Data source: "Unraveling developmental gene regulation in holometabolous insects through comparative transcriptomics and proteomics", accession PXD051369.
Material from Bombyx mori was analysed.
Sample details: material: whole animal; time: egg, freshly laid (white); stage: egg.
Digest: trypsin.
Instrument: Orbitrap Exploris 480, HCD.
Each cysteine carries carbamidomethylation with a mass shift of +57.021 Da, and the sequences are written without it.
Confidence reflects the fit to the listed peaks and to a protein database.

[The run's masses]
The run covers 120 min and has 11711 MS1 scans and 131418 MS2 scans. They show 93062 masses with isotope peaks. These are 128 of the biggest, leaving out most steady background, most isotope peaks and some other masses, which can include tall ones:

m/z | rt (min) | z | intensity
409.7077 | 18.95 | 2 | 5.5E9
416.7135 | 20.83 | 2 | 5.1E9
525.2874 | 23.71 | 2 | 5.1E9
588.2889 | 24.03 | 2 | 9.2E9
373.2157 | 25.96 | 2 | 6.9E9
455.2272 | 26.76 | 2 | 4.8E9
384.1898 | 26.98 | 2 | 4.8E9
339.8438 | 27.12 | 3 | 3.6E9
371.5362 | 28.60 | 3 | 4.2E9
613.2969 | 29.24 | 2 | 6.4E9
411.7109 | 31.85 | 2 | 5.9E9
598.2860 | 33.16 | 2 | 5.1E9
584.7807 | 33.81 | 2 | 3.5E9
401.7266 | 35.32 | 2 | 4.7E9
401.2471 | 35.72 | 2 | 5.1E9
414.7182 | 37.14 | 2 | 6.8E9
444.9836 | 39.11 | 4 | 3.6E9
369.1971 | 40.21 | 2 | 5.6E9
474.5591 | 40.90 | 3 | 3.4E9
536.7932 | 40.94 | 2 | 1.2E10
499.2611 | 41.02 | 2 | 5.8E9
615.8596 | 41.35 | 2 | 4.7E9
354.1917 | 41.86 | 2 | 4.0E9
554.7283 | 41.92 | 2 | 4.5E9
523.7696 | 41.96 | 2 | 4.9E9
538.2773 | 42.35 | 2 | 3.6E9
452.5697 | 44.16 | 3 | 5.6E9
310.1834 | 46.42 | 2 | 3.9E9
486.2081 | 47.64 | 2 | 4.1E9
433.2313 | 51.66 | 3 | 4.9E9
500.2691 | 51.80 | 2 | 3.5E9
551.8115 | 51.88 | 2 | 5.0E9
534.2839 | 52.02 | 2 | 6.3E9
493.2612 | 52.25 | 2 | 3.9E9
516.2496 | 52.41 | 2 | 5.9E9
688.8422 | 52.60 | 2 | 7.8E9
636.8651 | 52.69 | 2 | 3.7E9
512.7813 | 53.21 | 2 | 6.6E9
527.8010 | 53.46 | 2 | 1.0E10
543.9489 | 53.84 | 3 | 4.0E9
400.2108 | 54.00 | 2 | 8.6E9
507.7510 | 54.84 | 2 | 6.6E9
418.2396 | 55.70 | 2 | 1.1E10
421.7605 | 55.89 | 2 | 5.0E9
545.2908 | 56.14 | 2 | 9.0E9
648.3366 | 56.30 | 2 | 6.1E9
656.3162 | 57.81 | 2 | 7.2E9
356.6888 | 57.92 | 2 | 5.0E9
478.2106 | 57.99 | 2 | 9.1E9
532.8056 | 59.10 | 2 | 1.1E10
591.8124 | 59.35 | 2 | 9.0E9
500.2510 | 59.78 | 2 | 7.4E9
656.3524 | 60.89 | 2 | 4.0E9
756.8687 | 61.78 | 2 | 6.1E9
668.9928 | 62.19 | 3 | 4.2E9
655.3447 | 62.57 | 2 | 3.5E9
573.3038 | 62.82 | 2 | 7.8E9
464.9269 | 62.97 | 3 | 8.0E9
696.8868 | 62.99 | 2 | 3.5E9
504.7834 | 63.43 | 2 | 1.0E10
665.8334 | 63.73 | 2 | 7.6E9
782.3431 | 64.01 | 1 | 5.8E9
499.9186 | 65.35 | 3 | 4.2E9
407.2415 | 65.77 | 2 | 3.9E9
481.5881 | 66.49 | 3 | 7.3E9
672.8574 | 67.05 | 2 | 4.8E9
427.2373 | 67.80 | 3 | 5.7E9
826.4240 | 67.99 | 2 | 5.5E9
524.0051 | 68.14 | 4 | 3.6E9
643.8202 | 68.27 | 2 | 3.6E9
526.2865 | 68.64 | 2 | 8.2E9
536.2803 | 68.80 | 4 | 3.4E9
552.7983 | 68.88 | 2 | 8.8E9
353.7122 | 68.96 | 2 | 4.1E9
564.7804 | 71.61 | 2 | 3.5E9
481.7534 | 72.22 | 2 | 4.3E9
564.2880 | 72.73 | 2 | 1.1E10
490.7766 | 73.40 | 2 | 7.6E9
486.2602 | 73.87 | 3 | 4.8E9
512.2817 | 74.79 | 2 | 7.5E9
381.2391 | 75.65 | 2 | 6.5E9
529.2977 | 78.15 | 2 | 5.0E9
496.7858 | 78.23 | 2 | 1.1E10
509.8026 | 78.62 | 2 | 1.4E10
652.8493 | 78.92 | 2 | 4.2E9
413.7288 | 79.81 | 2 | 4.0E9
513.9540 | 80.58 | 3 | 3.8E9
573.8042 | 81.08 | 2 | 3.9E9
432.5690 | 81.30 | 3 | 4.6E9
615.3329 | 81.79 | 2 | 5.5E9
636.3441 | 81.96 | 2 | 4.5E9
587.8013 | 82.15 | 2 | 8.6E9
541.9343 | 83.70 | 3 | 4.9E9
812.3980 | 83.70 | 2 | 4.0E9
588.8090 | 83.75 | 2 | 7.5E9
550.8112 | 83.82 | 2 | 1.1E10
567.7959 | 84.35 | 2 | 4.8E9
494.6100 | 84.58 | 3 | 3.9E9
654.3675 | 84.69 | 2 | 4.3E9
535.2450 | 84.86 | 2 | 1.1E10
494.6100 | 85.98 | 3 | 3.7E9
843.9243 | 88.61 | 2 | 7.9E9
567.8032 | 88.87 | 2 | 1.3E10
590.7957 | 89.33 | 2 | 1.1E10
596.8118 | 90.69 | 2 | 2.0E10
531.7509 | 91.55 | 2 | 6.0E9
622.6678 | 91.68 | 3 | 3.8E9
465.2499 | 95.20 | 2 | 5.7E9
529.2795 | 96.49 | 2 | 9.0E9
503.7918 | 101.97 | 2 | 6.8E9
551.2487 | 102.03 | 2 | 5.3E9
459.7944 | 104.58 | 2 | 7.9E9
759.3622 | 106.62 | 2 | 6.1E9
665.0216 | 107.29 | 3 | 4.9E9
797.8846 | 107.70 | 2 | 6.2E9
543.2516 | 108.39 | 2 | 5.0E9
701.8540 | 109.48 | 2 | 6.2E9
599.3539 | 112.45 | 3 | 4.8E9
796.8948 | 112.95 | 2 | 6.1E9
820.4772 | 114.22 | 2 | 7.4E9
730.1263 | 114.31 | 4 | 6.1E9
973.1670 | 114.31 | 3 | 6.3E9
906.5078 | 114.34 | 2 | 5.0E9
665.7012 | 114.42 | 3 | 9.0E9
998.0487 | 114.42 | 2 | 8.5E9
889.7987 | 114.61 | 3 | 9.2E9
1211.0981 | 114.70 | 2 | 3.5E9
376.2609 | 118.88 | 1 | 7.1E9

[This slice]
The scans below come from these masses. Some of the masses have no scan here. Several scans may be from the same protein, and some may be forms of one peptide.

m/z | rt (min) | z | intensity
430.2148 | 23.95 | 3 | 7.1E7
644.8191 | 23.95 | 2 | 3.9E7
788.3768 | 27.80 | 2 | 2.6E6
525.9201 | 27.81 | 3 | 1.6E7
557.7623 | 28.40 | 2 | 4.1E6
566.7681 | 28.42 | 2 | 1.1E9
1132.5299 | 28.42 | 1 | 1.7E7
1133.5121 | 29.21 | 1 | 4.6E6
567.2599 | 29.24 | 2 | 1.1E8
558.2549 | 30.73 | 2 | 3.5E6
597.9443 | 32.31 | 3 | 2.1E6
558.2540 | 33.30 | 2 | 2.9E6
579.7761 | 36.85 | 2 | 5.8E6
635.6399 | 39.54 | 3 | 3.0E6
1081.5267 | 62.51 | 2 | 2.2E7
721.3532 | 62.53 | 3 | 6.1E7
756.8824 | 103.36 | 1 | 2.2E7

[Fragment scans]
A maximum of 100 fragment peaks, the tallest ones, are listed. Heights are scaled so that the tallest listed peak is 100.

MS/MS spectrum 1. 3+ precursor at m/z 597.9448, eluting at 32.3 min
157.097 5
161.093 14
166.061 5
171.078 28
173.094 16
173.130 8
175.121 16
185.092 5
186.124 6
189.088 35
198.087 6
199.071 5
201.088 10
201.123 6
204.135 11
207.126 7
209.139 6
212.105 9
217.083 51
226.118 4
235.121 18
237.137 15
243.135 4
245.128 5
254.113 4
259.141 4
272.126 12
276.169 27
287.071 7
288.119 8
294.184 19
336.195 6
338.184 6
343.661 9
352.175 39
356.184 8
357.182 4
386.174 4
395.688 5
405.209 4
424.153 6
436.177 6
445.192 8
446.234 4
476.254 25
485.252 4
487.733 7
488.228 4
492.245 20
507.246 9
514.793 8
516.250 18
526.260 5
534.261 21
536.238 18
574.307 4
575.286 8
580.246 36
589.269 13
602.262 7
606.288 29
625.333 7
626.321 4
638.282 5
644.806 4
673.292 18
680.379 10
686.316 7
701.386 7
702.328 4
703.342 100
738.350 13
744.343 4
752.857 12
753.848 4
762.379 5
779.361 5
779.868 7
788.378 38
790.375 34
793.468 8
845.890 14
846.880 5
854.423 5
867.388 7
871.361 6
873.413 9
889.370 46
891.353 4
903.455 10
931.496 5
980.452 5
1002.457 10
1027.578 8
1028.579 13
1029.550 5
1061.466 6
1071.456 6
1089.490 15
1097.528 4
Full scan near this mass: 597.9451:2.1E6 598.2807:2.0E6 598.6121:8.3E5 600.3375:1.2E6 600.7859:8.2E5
Possible identities:
1. TDATDRNDLSPNSETR - 0.99
Protein: Vitellogenin (VG, Q27309)
Marked peaks: 703.342 is y6, 217.083 is b2, 889.370 is b8, 352.175 is y6++, 788.378 is y14++, 189.088 is a2, 790.375 is y7, 606.288 is y5, 276.169 is y2, 492.245 is y4, 536.238 is b10-H2O++, 175.121 is y1, 173.094 is int. AT, 1089.490 is b10, 845.890 is y15++, 752.857 is y13++, 1002.457 is b9, 903.455 is y8, 212.105 is int. PN, 343.661 is y6-NH3++, 445.192 is b8++, 173.130 is int. LS-CO, 288.119 is b3, 686.316 is y6-NH3, 779.868 is y14-NH3++, 871.361 is b8-H2O, 201.123 is int. LS, 199.071 is b2-H2O, 185.092 is int. SP, 157.097 is int. SP-CO, 395.688 is y7++, 702.328 is y12++, 744.343 is y13-NH3++, 259.141 is y2-NH3, 405.209 is y3

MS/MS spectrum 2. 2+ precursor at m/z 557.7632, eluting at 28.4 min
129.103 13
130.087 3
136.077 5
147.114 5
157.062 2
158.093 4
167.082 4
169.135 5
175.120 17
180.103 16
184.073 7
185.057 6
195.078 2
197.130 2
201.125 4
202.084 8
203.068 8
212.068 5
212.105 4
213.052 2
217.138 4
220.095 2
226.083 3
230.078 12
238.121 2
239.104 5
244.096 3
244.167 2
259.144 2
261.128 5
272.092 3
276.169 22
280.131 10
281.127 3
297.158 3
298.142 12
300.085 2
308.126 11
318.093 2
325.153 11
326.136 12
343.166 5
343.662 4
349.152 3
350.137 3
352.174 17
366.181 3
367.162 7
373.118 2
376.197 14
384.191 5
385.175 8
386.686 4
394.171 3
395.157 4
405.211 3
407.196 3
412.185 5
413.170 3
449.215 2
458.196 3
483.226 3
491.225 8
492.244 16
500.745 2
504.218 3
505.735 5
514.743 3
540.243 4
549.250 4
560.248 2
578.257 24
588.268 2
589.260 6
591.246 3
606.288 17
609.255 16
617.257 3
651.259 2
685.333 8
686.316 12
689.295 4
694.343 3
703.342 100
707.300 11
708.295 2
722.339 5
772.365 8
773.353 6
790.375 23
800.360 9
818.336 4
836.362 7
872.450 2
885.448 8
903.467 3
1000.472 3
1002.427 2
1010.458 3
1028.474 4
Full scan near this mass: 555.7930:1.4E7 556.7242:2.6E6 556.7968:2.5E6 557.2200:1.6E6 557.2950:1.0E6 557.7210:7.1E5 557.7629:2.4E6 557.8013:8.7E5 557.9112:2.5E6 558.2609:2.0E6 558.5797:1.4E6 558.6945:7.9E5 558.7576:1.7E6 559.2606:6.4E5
Against scan 1, this peptide measures about 677.30 Da lighter. Recurring here: that scan's y1, y2, y3, y4, y5, y6 and y6++. Shifted by that mass: that scan's b10 to 412.185 (b4 here).
Possible identities:
1. NDLS(-18.01)PNSETR - 0.60
2. ND(-18.01)LSPNSETR - 0.15
The peaks do not settle the modification site.
Protein: Vitellogenin (VG, Q27309), if the peptide is right
Marked peaks (top candidate): 703.342 is y6, 276.169 is y2, 606.288 is y5, 175.120 is y1, 352.174 is y6++, 492.244 is y4, 686.316 is y6-NH3, 326.136 is b3-NH3, 230.078 is b2, 298.142 is int. DLS(-18.01), 325.153 is b3-H2O, 280.131 is int. DLS(-18.01)-H2O, 772.365 is y7, 202.084 is a2, 685.333 is y6-H2O, 885.448 is y8, 491.225 is b5-H2O, 589.260 is y5-NH3, 212.068 is b2-H2O, 412.185 is b4, 384.191 is a4, 343.166 is b3, 343.662 is y6-NH3++, 167.082 is int. S(-18.01)P, 386.686 is y7++, 212.105 is int. PN, 158.093 is y1-NH3, 549.250 is precursor-NH3++, 395.157 is b4-NH3, 281.127 is int. S(-18.01)PN, 1000.472 is y9, 394.171 is b4-H2O, 405.211 is y3, 500.745 is y9++, 259.144 is y2-NH3, 213.052 is b2-NH3

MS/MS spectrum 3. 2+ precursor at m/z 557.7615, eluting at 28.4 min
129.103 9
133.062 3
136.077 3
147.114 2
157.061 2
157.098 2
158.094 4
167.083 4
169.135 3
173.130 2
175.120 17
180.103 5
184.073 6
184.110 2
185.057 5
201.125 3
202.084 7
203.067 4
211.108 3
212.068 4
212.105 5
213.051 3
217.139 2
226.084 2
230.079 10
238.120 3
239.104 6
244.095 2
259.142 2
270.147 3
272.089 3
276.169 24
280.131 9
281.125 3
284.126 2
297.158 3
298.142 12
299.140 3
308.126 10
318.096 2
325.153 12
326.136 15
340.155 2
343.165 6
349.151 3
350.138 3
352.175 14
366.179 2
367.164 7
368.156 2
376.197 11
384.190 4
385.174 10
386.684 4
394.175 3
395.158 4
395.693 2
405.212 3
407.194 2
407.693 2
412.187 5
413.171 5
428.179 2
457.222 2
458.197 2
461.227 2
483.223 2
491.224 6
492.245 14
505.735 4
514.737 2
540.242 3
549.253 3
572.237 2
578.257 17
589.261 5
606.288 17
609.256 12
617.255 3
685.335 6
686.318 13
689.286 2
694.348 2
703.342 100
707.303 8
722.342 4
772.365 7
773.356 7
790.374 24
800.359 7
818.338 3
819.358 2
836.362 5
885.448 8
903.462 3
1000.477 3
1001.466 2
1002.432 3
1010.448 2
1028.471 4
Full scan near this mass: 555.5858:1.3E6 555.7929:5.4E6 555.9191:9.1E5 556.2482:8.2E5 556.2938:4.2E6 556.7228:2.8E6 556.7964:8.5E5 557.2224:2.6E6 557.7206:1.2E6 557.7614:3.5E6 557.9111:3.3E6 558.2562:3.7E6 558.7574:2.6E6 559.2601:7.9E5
Possible identities:
1. ND(-18.01)LSPNSETR - 0.40
2. NDLS(-18.01)PNSETR - 0.25
The peaks do not settle the modification site.
Protein: Vitellogenin (VG, Q27309), if the peptide is right
Marked peaks (top candidate): 703.342 is y6, 276.169 is y2, 790.374 is y7, 606.288 is y5, 175.120 is y1, 352.175 is y6++, 492.245 is y4, 686.318 is y6-NH3, 298.142 is int. D(-18.01)LS, 325.153 is b3, 308.126 is b3-NH3, 280.131 is int. D(-18.01)LS-H2O, 885.448 is y8-H2O, 772.365 is y7-H2O, 202.084 is int. NS, 184.073 is a2, 491.224 is b5-H2O, 685.335 is y6-H2O, 343.165 is y6-H2O++, 212.105 is int. PN, 589.261 is y5-NH3, 412.187 is b4, 212.068 is b2, 395.158 is b4-NH3, 386.684 is y7-H2O++, 384.190 is a4, 158.094 is y1-NH3, 405.212 is y3, 201.125 is int. LS, 297.158 is a3, 394.175 is b4-H2O, 549.253 is precursor-NH3++, 211.108 is int. D(-18.01)L, 1000.477 is y9, 903.462 is y8, 428.179 is int. PNSE, 259.142 is y2-NH3, 395.693 is y7++, 173.130 is int. LS-CO, 184.110 is int. PN-CO

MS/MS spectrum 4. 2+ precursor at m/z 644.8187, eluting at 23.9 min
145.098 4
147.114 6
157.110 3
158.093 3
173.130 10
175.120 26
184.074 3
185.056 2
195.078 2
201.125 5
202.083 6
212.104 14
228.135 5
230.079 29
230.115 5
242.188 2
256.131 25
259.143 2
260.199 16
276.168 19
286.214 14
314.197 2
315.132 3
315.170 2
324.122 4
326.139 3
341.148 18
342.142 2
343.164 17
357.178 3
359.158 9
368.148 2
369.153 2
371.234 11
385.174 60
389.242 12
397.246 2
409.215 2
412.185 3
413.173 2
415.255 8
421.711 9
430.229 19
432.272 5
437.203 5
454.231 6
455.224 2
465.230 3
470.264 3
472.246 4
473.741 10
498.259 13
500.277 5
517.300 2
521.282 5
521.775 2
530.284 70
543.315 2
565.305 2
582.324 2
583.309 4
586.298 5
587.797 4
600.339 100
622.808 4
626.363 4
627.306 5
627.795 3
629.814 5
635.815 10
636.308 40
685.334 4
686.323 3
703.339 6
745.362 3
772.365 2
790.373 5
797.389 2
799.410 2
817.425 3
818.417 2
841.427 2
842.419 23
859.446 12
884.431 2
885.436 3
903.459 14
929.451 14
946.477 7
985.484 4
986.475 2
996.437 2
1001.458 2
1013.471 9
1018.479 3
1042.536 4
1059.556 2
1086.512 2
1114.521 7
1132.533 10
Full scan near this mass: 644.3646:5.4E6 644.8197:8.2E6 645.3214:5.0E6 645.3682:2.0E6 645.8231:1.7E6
Possible identities: not identified

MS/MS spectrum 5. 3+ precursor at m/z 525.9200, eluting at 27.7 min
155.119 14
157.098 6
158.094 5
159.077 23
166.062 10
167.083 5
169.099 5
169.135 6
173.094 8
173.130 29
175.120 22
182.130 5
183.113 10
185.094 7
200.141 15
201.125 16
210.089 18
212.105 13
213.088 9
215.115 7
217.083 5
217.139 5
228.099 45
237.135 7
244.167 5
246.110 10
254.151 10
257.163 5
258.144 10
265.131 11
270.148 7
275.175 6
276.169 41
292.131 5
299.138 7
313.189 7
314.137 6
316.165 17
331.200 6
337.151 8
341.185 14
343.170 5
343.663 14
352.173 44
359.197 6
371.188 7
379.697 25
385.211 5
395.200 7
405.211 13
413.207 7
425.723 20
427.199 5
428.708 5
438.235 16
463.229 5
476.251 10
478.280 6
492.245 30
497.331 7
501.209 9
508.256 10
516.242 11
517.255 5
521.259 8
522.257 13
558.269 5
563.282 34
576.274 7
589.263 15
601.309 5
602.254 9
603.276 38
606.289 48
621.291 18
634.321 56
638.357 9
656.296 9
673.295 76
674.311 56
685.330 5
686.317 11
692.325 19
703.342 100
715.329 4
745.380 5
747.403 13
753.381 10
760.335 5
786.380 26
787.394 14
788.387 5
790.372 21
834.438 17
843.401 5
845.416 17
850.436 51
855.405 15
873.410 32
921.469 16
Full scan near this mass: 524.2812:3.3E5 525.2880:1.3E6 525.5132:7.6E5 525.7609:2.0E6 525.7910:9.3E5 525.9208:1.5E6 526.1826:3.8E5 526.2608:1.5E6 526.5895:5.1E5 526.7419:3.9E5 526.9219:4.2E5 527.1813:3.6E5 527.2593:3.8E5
Relative to scan 1, this peptide measures about 216.07 Da lighter. Shared peaks include that scan's y1, y2, y3, y4, y5, y6, y6++ and y7. Moved by the same mass, divided by the ion's charge: that scan's b8 to 673.295 (b6 here), b8++ to 337.151 (b6++ here), b9 to 786.380 (b7 here), b10 to 873.410 (b8 here).
Possible identities:
1. ATDRNDLSPNSETR - 0.99
Protein: Vitellogenin (VG, Q27309)
Marked peaks: 703.342 is y6, 673.295 is b6, 606.289 is y5, 352.173 is y6++, 276.169 is y2, 873.410 is b8, 492.245 is y4, 786.380 is b7, 175.120 is y1, 790.372 is y7, 845.416 is a8, 855.405 is b8-H2O, 589.263 is y5-NH3, 343.663 is y6-NH3++, 405.211 is y3, 686.317 is y6-NH3, 501.209 is int. DRND, 337.151 is b6++, 173.094 is b2, 413.207 is int. DLSP, 299.138 is int. SPN, 427.199 is b4-NH3, 685.330 is y6-H2O, 343.170 is y6-H2O++, 158.094 is y1-NH3, 558.269 is b5

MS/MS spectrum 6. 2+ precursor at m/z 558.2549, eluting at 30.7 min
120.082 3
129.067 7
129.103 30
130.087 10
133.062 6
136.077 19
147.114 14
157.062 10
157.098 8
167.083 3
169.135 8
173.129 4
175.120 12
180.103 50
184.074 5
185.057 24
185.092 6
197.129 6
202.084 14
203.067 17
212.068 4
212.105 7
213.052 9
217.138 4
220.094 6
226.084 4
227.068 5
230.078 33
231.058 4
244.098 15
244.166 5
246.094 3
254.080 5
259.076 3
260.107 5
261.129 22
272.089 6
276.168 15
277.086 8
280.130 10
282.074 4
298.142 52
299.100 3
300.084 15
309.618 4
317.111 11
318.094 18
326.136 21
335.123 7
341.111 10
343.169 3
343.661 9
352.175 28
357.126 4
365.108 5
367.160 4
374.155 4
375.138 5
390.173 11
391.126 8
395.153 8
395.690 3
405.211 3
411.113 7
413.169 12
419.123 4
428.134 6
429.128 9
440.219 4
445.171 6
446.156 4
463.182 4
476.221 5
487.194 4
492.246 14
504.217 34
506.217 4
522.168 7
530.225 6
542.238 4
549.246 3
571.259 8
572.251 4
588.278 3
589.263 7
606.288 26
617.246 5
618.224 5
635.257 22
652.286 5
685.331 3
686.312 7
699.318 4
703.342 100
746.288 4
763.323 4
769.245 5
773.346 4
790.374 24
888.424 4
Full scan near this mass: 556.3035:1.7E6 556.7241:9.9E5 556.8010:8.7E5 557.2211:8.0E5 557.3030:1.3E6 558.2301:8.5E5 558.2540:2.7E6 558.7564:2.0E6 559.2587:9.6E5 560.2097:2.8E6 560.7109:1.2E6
Possible identities:
1. N(-17.03)DLSPNSETR - 0.30
Protein: Vitellogenin (VG, Q27309), if the peptide is right
Marked peaks: 703.342 is y6, 298.142 is a3, 352.175 is y6++, 606.288 is y5, 790.374 is y7, 185.057 is a2, 326.136 is b3, 276.168 is y2, 492.246 is y4, 175.120 is y1, 413.169 is b4, 213.052 is b2, 343.661 is y6-NH3++, 686.312 is y6-NH3, 589.263 is y5-NH3, 773.346 is y7-NH3, 405.211 is y3, 588.278 is y5-H2O, 549.246 is precursor-H2O++, 343.169 is y6-H2O++, 395.690 is y7++, 685.331 is y6-H2O

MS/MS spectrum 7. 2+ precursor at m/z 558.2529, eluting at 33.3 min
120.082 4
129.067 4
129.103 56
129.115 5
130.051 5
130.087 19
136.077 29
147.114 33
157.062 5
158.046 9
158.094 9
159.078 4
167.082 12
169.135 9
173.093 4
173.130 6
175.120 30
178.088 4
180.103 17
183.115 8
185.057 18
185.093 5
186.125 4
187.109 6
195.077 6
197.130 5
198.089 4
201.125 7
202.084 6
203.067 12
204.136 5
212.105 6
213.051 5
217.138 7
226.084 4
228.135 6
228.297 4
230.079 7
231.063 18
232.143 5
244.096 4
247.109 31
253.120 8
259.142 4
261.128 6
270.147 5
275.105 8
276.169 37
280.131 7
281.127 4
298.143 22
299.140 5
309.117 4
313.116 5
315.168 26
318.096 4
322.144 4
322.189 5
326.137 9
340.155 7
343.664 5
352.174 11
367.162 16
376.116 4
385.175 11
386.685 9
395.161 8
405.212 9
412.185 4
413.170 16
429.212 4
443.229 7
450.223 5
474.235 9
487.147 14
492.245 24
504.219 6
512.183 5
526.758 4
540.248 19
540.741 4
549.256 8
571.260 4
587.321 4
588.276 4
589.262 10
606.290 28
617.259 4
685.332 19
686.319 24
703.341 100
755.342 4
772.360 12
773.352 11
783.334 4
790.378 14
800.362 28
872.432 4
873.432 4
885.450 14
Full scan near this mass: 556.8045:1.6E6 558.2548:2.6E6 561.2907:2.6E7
Against scan 5, this peptide measures about 460.25 Da lighter. Recurring here: that scan's y1, y2, y3, y4, y5, y6, y6++ and y7. Moved by the same mass: scan 5's b6 to 213.051 (b2 here), b7 to 326.137 (b3 here), b8 to 413.170 (b4 here).
Possible identities:
1. N(-17.03)DLSPNSETR - 0.65
Protein: Vitellogenin (VG, Q27309), if the peptide is right
Marked peaks: 703.341 is y6, 276.169 is y2, 175.120 is y1, 606.290 is y5, 686.319 is y6-NH3, 492.245 is y4, 298.143 is a3, 685.332 is y6-H2O, 185.057 is a2, 413.170 is b4, 790.378 is y7, 885.450 is y8-H2O, 772.360 is y7-H2O, 167.082 is int. SP-H2O, 385.175 is a4, 352.174 is y6++, 773.352 is y7-NH3, 589.262 is y5-NH3, 158.094 is y1-NH3, 474.235 is y4-H2O, 405.212 is y3, 386.685 is y7-H2O++, 326.137 is b3, 549.256 is precursor-H2O++, 395.161 is b4-H2O, 183.115 is int. LS-H2O, 443.229 is y8-H2O++, 201.125 is int. LS, 212.105 is int. PN, 202.084 is int. NS, 173.130 is int. LS-CO, 343.664 is y6-NH3++, 185.093 is int. SP, 299.140 is int. SPN, 129.115 is Imm-R, 213.051 is b2, 259.142 is y2-NH3, 281.127 is int. SPN-H2O, 588.276 is y5-H2O

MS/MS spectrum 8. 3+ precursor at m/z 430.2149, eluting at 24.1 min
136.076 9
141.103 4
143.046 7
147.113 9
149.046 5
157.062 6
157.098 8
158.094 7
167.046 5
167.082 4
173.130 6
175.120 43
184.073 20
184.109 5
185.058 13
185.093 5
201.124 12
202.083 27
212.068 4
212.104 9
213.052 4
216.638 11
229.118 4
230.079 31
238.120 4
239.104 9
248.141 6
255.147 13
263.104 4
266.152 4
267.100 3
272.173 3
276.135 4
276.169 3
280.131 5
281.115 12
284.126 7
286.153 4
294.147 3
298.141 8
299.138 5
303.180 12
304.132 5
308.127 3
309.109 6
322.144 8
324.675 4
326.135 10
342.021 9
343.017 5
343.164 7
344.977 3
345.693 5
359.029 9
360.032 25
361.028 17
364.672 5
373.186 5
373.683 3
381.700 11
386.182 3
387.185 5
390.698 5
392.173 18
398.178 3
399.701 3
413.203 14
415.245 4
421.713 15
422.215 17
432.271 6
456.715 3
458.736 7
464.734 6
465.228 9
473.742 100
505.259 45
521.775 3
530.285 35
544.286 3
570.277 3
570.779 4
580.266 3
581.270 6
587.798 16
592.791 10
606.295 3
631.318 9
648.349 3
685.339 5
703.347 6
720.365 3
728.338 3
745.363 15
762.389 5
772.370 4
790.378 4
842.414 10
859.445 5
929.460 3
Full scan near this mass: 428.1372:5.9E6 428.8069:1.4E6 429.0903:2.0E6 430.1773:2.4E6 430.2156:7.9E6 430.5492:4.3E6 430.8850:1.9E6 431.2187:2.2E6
Possible identities:
1. NDLSPNSETRR - 0.99
Protein: Vitellogenin (VG, Q27309)
Marked peaks: 473.742 is y8++, 175.120 is y1, 530.285 is y9++, 230.079 is b2, 202.083 is a2, 587.798 is y10++, 745.363 is y6-NH3, 421.713 is y7-NH3++, 413.203 is int. DLSP, 201.124 is int. LS, 381.700 is y6++, 216.638 is y3++, 842.414 is y7-NH3, 326.135 is b3-NH3, 631.318 is y5-NH3, 465.228 is y8-NH3++, 212.104 is int. PN, 157.098 is int. SP-CO, 343.164 is b3, 158.094 is y1-NH3, 432.271 is y3, 173.130 is int. LS-CO, 464.734 is y8-H2O++, 762.389 is y6, 185.093 is int. SP, 373.186 is y6-NH3++, 299.138 is int. SPN, 184.109 is int. PN-CO, 859.445 is y7, 229.118 is int. DL, 213.052 is b2-NH3, 415.245 is y3-NH3, 212.068 is b2-H2O, 324.675 is y5++, 167.082 is int. SP-H2O, 544.286 is y4-NH3, 521.775 is y9-NH3++, 648.349 is y5

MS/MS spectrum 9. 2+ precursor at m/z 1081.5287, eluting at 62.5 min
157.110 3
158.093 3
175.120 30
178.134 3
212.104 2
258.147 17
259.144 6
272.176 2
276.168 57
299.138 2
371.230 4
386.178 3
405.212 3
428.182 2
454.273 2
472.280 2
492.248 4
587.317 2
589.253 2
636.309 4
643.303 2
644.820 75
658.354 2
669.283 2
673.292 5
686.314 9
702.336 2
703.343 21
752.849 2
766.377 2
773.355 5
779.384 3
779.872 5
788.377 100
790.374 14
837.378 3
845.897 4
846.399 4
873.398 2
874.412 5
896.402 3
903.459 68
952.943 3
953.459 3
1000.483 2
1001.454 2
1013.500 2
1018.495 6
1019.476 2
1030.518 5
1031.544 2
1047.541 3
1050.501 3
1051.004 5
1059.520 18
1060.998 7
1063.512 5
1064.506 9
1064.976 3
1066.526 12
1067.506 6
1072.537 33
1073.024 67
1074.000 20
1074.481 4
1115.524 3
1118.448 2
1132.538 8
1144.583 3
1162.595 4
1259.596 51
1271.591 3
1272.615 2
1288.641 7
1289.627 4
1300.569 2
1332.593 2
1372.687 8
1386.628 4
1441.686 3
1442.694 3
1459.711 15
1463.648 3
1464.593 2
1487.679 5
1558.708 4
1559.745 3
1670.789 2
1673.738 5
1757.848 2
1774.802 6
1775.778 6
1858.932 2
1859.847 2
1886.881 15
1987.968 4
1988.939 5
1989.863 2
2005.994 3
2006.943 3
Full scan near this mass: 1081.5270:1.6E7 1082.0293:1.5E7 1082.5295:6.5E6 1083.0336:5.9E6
Relative to scan 1, this peptide measures about 370.23 Da heavier. Recurring here: that scan's y4, y6, y7, y8, y12++, y13++, y14++ and y15++. Moved by the same mass: that scan's b2 to 587.317 (b6 here), b3 to 658.354 (b7 here), b8 to 1259.596 (b12 here), b9 to 1372.687 (b13 here), b10 to 1459.711 (b14 here).
Possible identities:
1. SGILTDATDRNDLSPNSETR - 0.99
Protein: Vitellogenin (VG, Q27309)
Marked peaks: 788.377 is y14++, 644.820 is y11++, 903.459 is y8, 1073.024 is precursor-NH3++, 276.168 is y2, 1259.596 is b12, 1072.537 is precursor-H2O++, 175.120 is y1, 703.343 is y6, 258.147 is b3, 1886.881 is b18, 1459.711 is b14, 790.374 is y7, 686.314 is y6-NH3, 1372.687 is b13, 1132.538 is y10, 1288.641 is y11, 1018.495 is y9, 259.144 is y2-NH3, 1774.802 is y16-NH3, 1673.738 is y15-NH3, 874.412 is b9, 1487.679 is y13-NH3, 773.355 is y7-NH3, 1030.518 is b10, 779.872 is y14-NH3++, 492.248 is y4, 846.399 is y15++ isotope, 371.230 is b4, 1558.708 is y14-NH3, 1386.628 is y12-NH3, 1987.968 is b19, 636.309 is y11-NH3++, 845.897 is y15++, 837.378 is y15-NH3++, 158.093 is y1-NH3, 779.384 is y14-H2O++, 1144.583 is b11, 1442.694 is b14-NH3, 1441.686 is b14-H2O, 405.212 is y3, 1271.591 is y11-NH3, 157.110 is y1-H2O, 386.178 is int. DRN, 896.402 is y16++, 1115.524 is y10-NH3, 952.943 is y17++, 428.182 is int. PNSE, 702.336 is y12++, 1670.789 is b16, 1001.454 is y9-NH3, 472.280 is b5, 752.849 is y13++, 212.104 is int. PN, 1757.848 is b17, 589.253 is y5-NH3, 1013.500 is b10-NH3, 587.317 is b6, 1000.483 is y9-H2O, 658.354 is b7, 299.138 is int. SPN, 454.273 is b5-H2O

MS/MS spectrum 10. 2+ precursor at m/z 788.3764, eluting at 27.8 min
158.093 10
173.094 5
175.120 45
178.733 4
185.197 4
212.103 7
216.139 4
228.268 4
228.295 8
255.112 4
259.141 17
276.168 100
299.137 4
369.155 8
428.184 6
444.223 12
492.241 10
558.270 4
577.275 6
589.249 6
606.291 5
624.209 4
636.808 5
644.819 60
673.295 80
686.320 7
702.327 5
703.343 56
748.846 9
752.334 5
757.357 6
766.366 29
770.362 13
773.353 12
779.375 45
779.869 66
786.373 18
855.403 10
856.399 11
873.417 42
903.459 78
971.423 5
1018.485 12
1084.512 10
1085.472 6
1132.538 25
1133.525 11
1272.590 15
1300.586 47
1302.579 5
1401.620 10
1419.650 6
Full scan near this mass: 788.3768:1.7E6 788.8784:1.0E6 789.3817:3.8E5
The same neutral mass as scan 5, in a different charge state and at about the same time. Recurring here: that scan's b6, b7, b8, y1, y2, y4, y5 and y6.
Possible identities:
1. ATDRNDLSPNSETR - 0.99
Protein: Vitellogenin (VG, Q27309)
Marked peaks: 276.168 is y2, 673.295 is b6, 903.459 is y8, 779.869 is precursor-NH3++, 644.819 is y11++, 703.343 is y6, 1300.586 is b12, 779.375 is precursor-H2O++, 175.120 is y1, 873.417 is b8, 1132.538 is y10, 786.373 is b7, 259.141 is y2-NH3, 1272.590 is a12, 773.353 is y7-NH3, 444.223 is b4, 1018.485 is y9, 856.399 is b8-NH3, 855.403 is b8-H2O, 1401.620 is b13, 1084.512 is b10, 492.241 is y4, 158.093 is y1-NH3, 686.320 is y6-NH3, 212.103 is int. PN, 428.184 is int. PNSE, 577.275 is b11-H2O++, 606.291 is y5, 173.094 is b2, 702.327 is y12++, 558.270 is b5, 299.137 is int. SPN

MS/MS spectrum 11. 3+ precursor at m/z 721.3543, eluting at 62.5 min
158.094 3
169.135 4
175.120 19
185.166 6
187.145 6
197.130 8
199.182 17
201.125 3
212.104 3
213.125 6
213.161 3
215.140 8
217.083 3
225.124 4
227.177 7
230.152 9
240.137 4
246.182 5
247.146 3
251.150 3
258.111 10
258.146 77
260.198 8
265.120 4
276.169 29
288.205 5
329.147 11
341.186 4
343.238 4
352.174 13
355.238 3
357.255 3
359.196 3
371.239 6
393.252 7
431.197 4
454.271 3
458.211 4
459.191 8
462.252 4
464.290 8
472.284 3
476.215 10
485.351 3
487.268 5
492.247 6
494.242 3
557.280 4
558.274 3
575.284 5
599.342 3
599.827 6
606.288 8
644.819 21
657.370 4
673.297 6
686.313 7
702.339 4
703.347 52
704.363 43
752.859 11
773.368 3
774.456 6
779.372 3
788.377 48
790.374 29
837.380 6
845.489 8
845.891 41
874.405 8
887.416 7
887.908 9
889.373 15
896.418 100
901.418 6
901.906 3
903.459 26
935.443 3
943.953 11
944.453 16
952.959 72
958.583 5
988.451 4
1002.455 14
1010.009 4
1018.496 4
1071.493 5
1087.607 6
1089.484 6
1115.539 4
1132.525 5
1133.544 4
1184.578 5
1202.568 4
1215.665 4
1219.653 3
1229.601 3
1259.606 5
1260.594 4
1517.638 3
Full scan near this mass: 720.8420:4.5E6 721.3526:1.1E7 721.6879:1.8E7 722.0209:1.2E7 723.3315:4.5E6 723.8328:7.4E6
Same neutral mass as scan 9, in a different charge state and at about the same time. Recurring here: scan 9's y10, y11++, y12++, y13++, y14++, y15++, y16++ and y17++.
Possible identities:
1. SGILTDATDRNDLSPNSETR - 0.99
Protein: Vitellogenin (VG, Q27309)
Marked peaks: 896.418 is y16++, 258.146 is b3, 952.959 is y17++, 703.347 is y6, 788.377 is y14++, 845.891 is y15++, 790.374 is y7, 276.169 is y2, 903.459 is y8, 644.819 is y11++, 175.120 is y1, 199.182 is int. IL-CO, 944.453 is y17-NH3++, 352.174 is y6++, 752.859 is y13++, 943.953 is b18++, 887.908 is y16-NH3++, 230.152 is a3, 215.140 is int. LT, 197.130 is int. LT-H2O, 606.288 is y5, 227.177 is int. IL, 887.416 is y16-H2O++, 686.313 is y6-NH3, 187.145 is int. LT-CO, 837.380 is y15-NH3++, 492.247 is y4, 1132.525 is y10, 1259.606 is b12, 702.339 is y12++, 240.137 is b3-H2O, 1018.496 is y9, 201.125 is int. LS, 472.284 is b5, 212.104 is int. PN, 779.372 is y14-H2O++, 454.271 is b5-H2O, 217.083 is int. TD, 935.443 is b18-NH3++, 158.094 is y1-NH3

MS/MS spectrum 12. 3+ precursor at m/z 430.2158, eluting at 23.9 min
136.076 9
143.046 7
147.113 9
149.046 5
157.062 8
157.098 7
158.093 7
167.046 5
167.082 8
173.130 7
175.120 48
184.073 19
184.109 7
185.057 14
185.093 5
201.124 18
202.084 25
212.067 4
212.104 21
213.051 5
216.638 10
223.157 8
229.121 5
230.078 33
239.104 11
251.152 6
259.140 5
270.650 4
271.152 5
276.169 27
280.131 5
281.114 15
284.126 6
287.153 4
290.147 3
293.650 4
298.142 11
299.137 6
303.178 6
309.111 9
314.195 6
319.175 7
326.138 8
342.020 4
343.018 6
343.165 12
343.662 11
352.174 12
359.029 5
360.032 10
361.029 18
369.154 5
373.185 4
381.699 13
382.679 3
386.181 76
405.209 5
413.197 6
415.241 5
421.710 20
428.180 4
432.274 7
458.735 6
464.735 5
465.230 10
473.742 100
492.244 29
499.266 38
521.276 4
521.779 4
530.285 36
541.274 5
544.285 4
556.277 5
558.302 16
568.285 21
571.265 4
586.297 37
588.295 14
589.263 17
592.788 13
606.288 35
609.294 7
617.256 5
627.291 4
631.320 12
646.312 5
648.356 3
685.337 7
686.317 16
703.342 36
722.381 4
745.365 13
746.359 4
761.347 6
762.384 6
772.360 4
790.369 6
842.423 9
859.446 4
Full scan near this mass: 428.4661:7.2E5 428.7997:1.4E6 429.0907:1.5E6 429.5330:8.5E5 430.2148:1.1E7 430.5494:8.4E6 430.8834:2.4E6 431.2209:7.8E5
The same precursor as scan 8 and at about the same time. Shared peaks include scan 8's y1, y3, y3++, y6, y6++, y7, y8++ and y9++.
Possible identities:
1. NDLSPNSETRR - 0.99
Protein: Vitellogenin (VG, Q27309)
Marked peaks: 473.742 is y8++, 175.120 is y1, 530.285 is y9++, 230.078 is b2, 202.084 is a2, 421.710 is y7-NH3++, 381.699 is y6++, 745.365 is y6-NH3, 631.320 is y5-NH3, 343.165 is b3, 216.638 is y3++, 465.230 is y8-NH3++, 842.423 is y7-NH3, 326.138 is b3-NH3, 158.093 is y1-NH3, 432.274 is y3, 299.137 is int. SPN, 762.384 is y6, 314.195 is y2-NH3, 464.735 is y8-H2O++, 415.241 is y3-NH3, 213.051 is b2-NH3, 859.446 is y7, 544.285 is y4-NH3, 428.180 is int. PNSE, 212.067 is b2-H2O, 373.185 is y6-NH3++, 521.779 is y9-H2O++ isotope, 521.276 is y9-H2O++

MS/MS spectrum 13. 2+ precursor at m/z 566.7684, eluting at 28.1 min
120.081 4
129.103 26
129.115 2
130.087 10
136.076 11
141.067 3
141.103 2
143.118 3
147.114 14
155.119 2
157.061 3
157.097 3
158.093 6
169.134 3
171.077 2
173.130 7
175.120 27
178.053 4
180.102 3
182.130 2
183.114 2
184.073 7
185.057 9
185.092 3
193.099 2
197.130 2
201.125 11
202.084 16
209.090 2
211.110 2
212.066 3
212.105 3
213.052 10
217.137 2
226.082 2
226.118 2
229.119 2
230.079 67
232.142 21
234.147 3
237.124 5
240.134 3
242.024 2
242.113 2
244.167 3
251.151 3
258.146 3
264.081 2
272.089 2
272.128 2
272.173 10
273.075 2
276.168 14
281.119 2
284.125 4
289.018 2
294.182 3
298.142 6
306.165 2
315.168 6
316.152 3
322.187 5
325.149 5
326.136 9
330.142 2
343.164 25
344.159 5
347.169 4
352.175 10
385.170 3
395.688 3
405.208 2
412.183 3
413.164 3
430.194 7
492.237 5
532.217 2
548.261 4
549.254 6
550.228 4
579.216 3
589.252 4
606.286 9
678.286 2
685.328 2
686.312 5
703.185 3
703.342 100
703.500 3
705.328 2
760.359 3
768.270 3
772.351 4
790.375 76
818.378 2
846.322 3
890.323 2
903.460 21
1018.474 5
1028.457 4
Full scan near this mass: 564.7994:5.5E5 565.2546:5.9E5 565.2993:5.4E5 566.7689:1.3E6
Compared with scan 8, the neutral mass is about 156.10 Da lighter. The peaks in common include scan 8's b2, b3 and y1. Moved by the same mass, divided by the ion's charge: scan 8's y3 to 276.168 (y2 here), y6 to 606.286 (y5 here), y7 to 703.342 (y6 here), y8++ to 395.688 (y7++ here).
Possible identities:
1. NDLSPNSETR - 0.99
Protein: Vitellogenin (VG, Q27309)
Marked peaks: 703.342 is y6, 790.375 is y7, 230.079 is b2, 175.120 is y1, 343.164 is b3, 903.460 is y8, 202.084 is a2, 276.168 is y2, 201.125 is int. LS, 352.175 is y6++, 213.052 is b2-NH3, 326.136 is b3-NH3, 606.286 is y5, 173.130 is int. LS-CO, 430.194 is b4, 298.142 is int. DLS-H2O, 158.093 is y1-NH3, 315.168 is a3, 686.312 is y6-NH3, 1018.474 is y9, 325.149 is b3-H2O, 185.092 is int. SP, 212.066 is b2-H2O, 212.105 is int. PN, 413.164 is b4-NH3, 316.152 is int. DLS, 157.097 is int. SP-CO, 395.688 is y7++, 412.183 is b4-H2O, 405.208 is y3, 183.114 is int. LS-H2O, 685.328 is y6-H2O, 229.119 is int. DL, 129.115 is Imm-R

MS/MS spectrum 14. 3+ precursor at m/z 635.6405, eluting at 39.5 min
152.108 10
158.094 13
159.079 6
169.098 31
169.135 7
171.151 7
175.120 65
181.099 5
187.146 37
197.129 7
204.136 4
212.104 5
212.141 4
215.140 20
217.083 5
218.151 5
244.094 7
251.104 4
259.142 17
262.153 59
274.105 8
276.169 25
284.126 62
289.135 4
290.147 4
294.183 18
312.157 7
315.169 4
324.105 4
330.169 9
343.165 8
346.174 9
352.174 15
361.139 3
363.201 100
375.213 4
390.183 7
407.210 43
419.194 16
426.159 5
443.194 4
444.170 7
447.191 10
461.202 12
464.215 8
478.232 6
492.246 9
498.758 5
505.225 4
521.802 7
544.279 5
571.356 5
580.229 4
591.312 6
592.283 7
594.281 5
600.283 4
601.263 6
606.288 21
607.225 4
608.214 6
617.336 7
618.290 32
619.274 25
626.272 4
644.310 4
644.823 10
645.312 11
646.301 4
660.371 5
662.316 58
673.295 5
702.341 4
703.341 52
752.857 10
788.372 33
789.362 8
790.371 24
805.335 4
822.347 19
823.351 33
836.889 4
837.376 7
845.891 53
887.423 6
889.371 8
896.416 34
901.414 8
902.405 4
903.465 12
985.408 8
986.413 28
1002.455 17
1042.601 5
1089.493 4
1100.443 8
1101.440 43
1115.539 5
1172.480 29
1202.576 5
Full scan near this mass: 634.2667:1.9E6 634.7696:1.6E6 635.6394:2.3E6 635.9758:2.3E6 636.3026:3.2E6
Relative to scan 1, this peptide measures about 113.09 Da heavier. Shared peaks include that scan's y6, y6++, y7, y8, y12++, y13++, y14++ and y15++. Shifted by that mass: scan 1's b2 to 330.169 (b3 here), b8 to 1002.455 (b9 here), b9 to 1115.539 (b10 here), b10 to 1202.576 (b11 here).
Possible identities:
1. LTDATDRNDLSPNSETR - 0.98
Protein: Vitellogenin (VG, Q27309)
Marked peaks: 175.120 is y1, 845.891 is y15++, 703.341 is y6, 187.146 is a2, 896.416 is y16++, 788.372 is y14++, 276.169 is y2, 790.371 is y7, 606.288 is y5, 215.140 is b2, 1002.455 is b9, 259.142 is y2-NH3, 352.174 is y6++, 158.094 is y1-NH3, 903.465 is y8, 752.857 is y13++, 644.823 is y11++, 330.169 is b3, 492.246 is y4, 343.165 is y6-H2O++, 837.376 is y15-NH3++, 312.157 is b3-H2O, 197.129 is b2-H2O, 887.423 is b8, 1202.576 is b11, 1115.539 is b10, 702.341 is y12++, 836.889 is y15-H2O++

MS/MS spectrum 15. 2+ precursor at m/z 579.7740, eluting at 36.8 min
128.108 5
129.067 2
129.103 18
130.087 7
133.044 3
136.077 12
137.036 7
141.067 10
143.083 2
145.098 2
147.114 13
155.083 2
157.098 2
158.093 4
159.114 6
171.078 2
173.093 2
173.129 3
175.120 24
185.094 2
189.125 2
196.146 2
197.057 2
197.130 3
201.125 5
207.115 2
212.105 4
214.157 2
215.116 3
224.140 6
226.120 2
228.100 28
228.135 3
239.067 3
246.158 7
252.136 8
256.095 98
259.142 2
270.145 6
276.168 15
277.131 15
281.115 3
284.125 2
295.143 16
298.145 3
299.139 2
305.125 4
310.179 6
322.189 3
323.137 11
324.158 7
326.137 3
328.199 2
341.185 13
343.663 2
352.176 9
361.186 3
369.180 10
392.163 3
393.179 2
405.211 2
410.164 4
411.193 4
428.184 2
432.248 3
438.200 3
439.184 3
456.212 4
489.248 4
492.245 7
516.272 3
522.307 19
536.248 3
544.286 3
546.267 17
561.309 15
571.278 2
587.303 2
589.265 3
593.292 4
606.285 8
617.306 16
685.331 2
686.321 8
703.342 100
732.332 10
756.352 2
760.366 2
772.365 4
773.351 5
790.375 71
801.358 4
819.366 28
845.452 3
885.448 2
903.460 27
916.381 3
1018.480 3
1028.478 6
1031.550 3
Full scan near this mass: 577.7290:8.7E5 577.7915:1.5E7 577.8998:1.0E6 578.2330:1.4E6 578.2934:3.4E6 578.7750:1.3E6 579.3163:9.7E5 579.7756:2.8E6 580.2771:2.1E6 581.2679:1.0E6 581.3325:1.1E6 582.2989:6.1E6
Relative to scan 13, the neutral mass is about 26.01 Da heavier. Recurring here: that scan's y2, y3, y5, y6, y6++, y7, y8 and y9. Shifted by that mass: that scan's b2 to 256.095, b3 to 369.180, b4 to 456.212.
Possible identities:
1. (+26.02)-NDLSPNSETR - 0.85
Protein: Vitellogenin (VG, Q27309)
Marked peaks: 703.342 is y6, 256.095 is b2, 790.375 is y7, 228.100 is a2, 903.460 is y8, 175.120 is y1, 276.168 is y2, 341.185 is a3, 369.180 is b3, 141.067 is b1, 352.176 is y6++, 606.285 is y5, 686.321 is y6-NH3, 492.245 is y4, 773.351 is y7-NH3, 201.125 is int. LS, 772.365 is y7-H2O, 158.093 is y1-NH3, 456.212 is b4, 212.105 is int. PN, 1018.480 is y9, 239.067 is b2-NH3, 589.265 is y5-NH3, 438.200 is b4-H2O, 439.184 is b4-NH3, 173.129 is int. LS-CO, 299.139 is int. SPN, 185.094 is int. SP, 885.448 is y8-H2O, 685.331 is y6-H2O, 157.098 is int. SP-CO, 259.142 is y2-NH3, 405.211 is y3, 343.663 is y6-NH3++

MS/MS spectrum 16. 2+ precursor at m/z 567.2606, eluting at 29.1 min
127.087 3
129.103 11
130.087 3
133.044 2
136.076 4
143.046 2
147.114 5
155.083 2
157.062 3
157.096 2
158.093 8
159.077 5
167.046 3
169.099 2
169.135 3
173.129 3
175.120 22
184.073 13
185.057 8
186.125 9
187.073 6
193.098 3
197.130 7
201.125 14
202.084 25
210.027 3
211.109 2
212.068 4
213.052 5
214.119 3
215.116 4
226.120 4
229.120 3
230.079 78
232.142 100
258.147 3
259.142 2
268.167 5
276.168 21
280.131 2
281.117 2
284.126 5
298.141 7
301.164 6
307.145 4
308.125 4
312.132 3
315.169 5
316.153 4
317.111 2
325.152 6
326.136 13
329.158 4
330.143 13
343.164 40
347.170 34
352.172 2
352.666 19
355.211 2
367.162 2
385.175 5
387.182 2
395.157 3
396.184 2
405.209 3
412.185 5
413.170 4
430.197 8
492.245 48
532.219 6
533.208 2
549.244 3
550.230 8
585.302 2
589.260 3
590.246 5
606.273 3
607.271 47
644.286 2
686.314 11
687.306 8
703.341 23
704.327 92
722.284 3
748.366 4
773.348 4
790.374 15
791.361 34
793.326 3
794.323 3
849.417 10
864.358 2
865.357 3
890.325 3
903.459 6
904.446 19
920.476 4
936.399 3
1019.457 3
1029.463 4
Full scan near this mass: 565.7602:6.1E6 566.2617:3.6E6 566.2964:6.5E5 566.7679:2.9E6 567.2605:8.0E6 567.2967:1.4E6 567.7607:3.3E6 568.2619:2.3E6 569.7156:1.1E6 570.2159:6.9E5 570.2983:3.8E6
Against scan 13, the neutral mass is about 0.98 Da heavier. Shared peaks include that scan's b2, b3, b4, y1, y2 and y3. Shifted by that mass, divided by the ion's charge: scan 13's y5 to 607.271, y6 to 704.327, y6++ to 352.666, y7 to 791.361, y7++ to 396.184.
Possible identities:
1. NDLSPN(+0.98)SETR - 0.99
Protein: Vitellogenin (VG, Q27309)
Marked peaks: 704.327 is y6, 230.079 is b2, 492.245 is y4, 607.271 is y5, 343.164 is b3, 791.361 is y7, 202.084 is a2, 175.120 is y1, 276.168 is y2, 352.666 is y6++, 904.446 is y8, 201.125 is int. LS, 326.136 is b3-NH3, 686.314 is y6-H2O, 158.093 is y1-NH3, 687.306 is y6-NH3, 430.197 is b4, 298.141 is int. DLS-H2O, 325.152 is b3-H2O, 590.246 is y5-NH3, 315.169 is a3, 412.185 is b4-H2O, 213.052 is b2-NH3, 773.348 is y7-H2O, 212.068 is b2-H2O, 316.153 is int. DLS, 413.170 is b4-NH3, 173.129 is int. LS-CO, 229.120 is int. DL, 589.260 is y5-H2O, 405.209 is y3, 259.142 is y2-NH3, 387.182 is y7-H2O++, 396.184 is y7++

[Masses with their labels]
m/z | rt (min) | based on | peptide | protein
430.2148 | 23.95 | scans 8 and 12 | NDLSPNSETRR | VG
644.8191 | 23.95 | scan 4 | no label | -
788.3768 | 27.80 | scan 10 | ATDRNDLSPNSETR | VG
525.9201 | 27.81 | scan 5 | ATDRNDLSPNSETR | VG
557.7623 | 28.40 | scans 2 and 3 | NDLS(-18.01)PNSETR (uncertain) | VG, if the peptide is right
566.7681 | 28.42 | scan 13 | NDLSPNSETR | VG
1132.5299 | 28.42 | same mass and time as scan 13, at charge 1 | NDLSPNSETR | VG
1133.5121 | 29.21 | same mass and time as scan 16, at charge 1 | NDLSPN(+0.98)SETR | VG
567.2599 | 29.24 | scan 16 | NDLSPN(+0.98)SETR | VG
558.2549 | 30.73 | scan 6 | N(-17.03)DLSPNSETR (only a guess) | VG, if the peptide is right
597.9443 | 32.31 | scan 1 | TDATDRNDLSPNSETR | VG
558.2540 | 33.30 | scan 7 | N(-17.03)DLSPNSETR (uncertain) | VG, if the peptide is right
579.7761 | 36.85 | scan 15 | (+26.02)-NDLSPNSETR | VG
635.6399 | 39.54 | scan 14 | LTDATDRNDLSPNSETR | VG
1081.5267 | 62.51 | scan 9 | SGILTDATDRNDLSPNSETR | VG
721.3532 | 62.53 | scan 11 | SGILTDATDRNDLSPNSETR | VG
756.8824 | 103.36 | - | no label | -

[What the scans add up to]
- Scans 1, 5, 8, 9, 10, 11, 12, 13, 14, 15 and 16: 6 peptides of Vitellogenin (VG, Q27309). These scans cover residues 1164-1184 of its 1782 residues. Scans 2, 3, 6 and 7 may belong here too.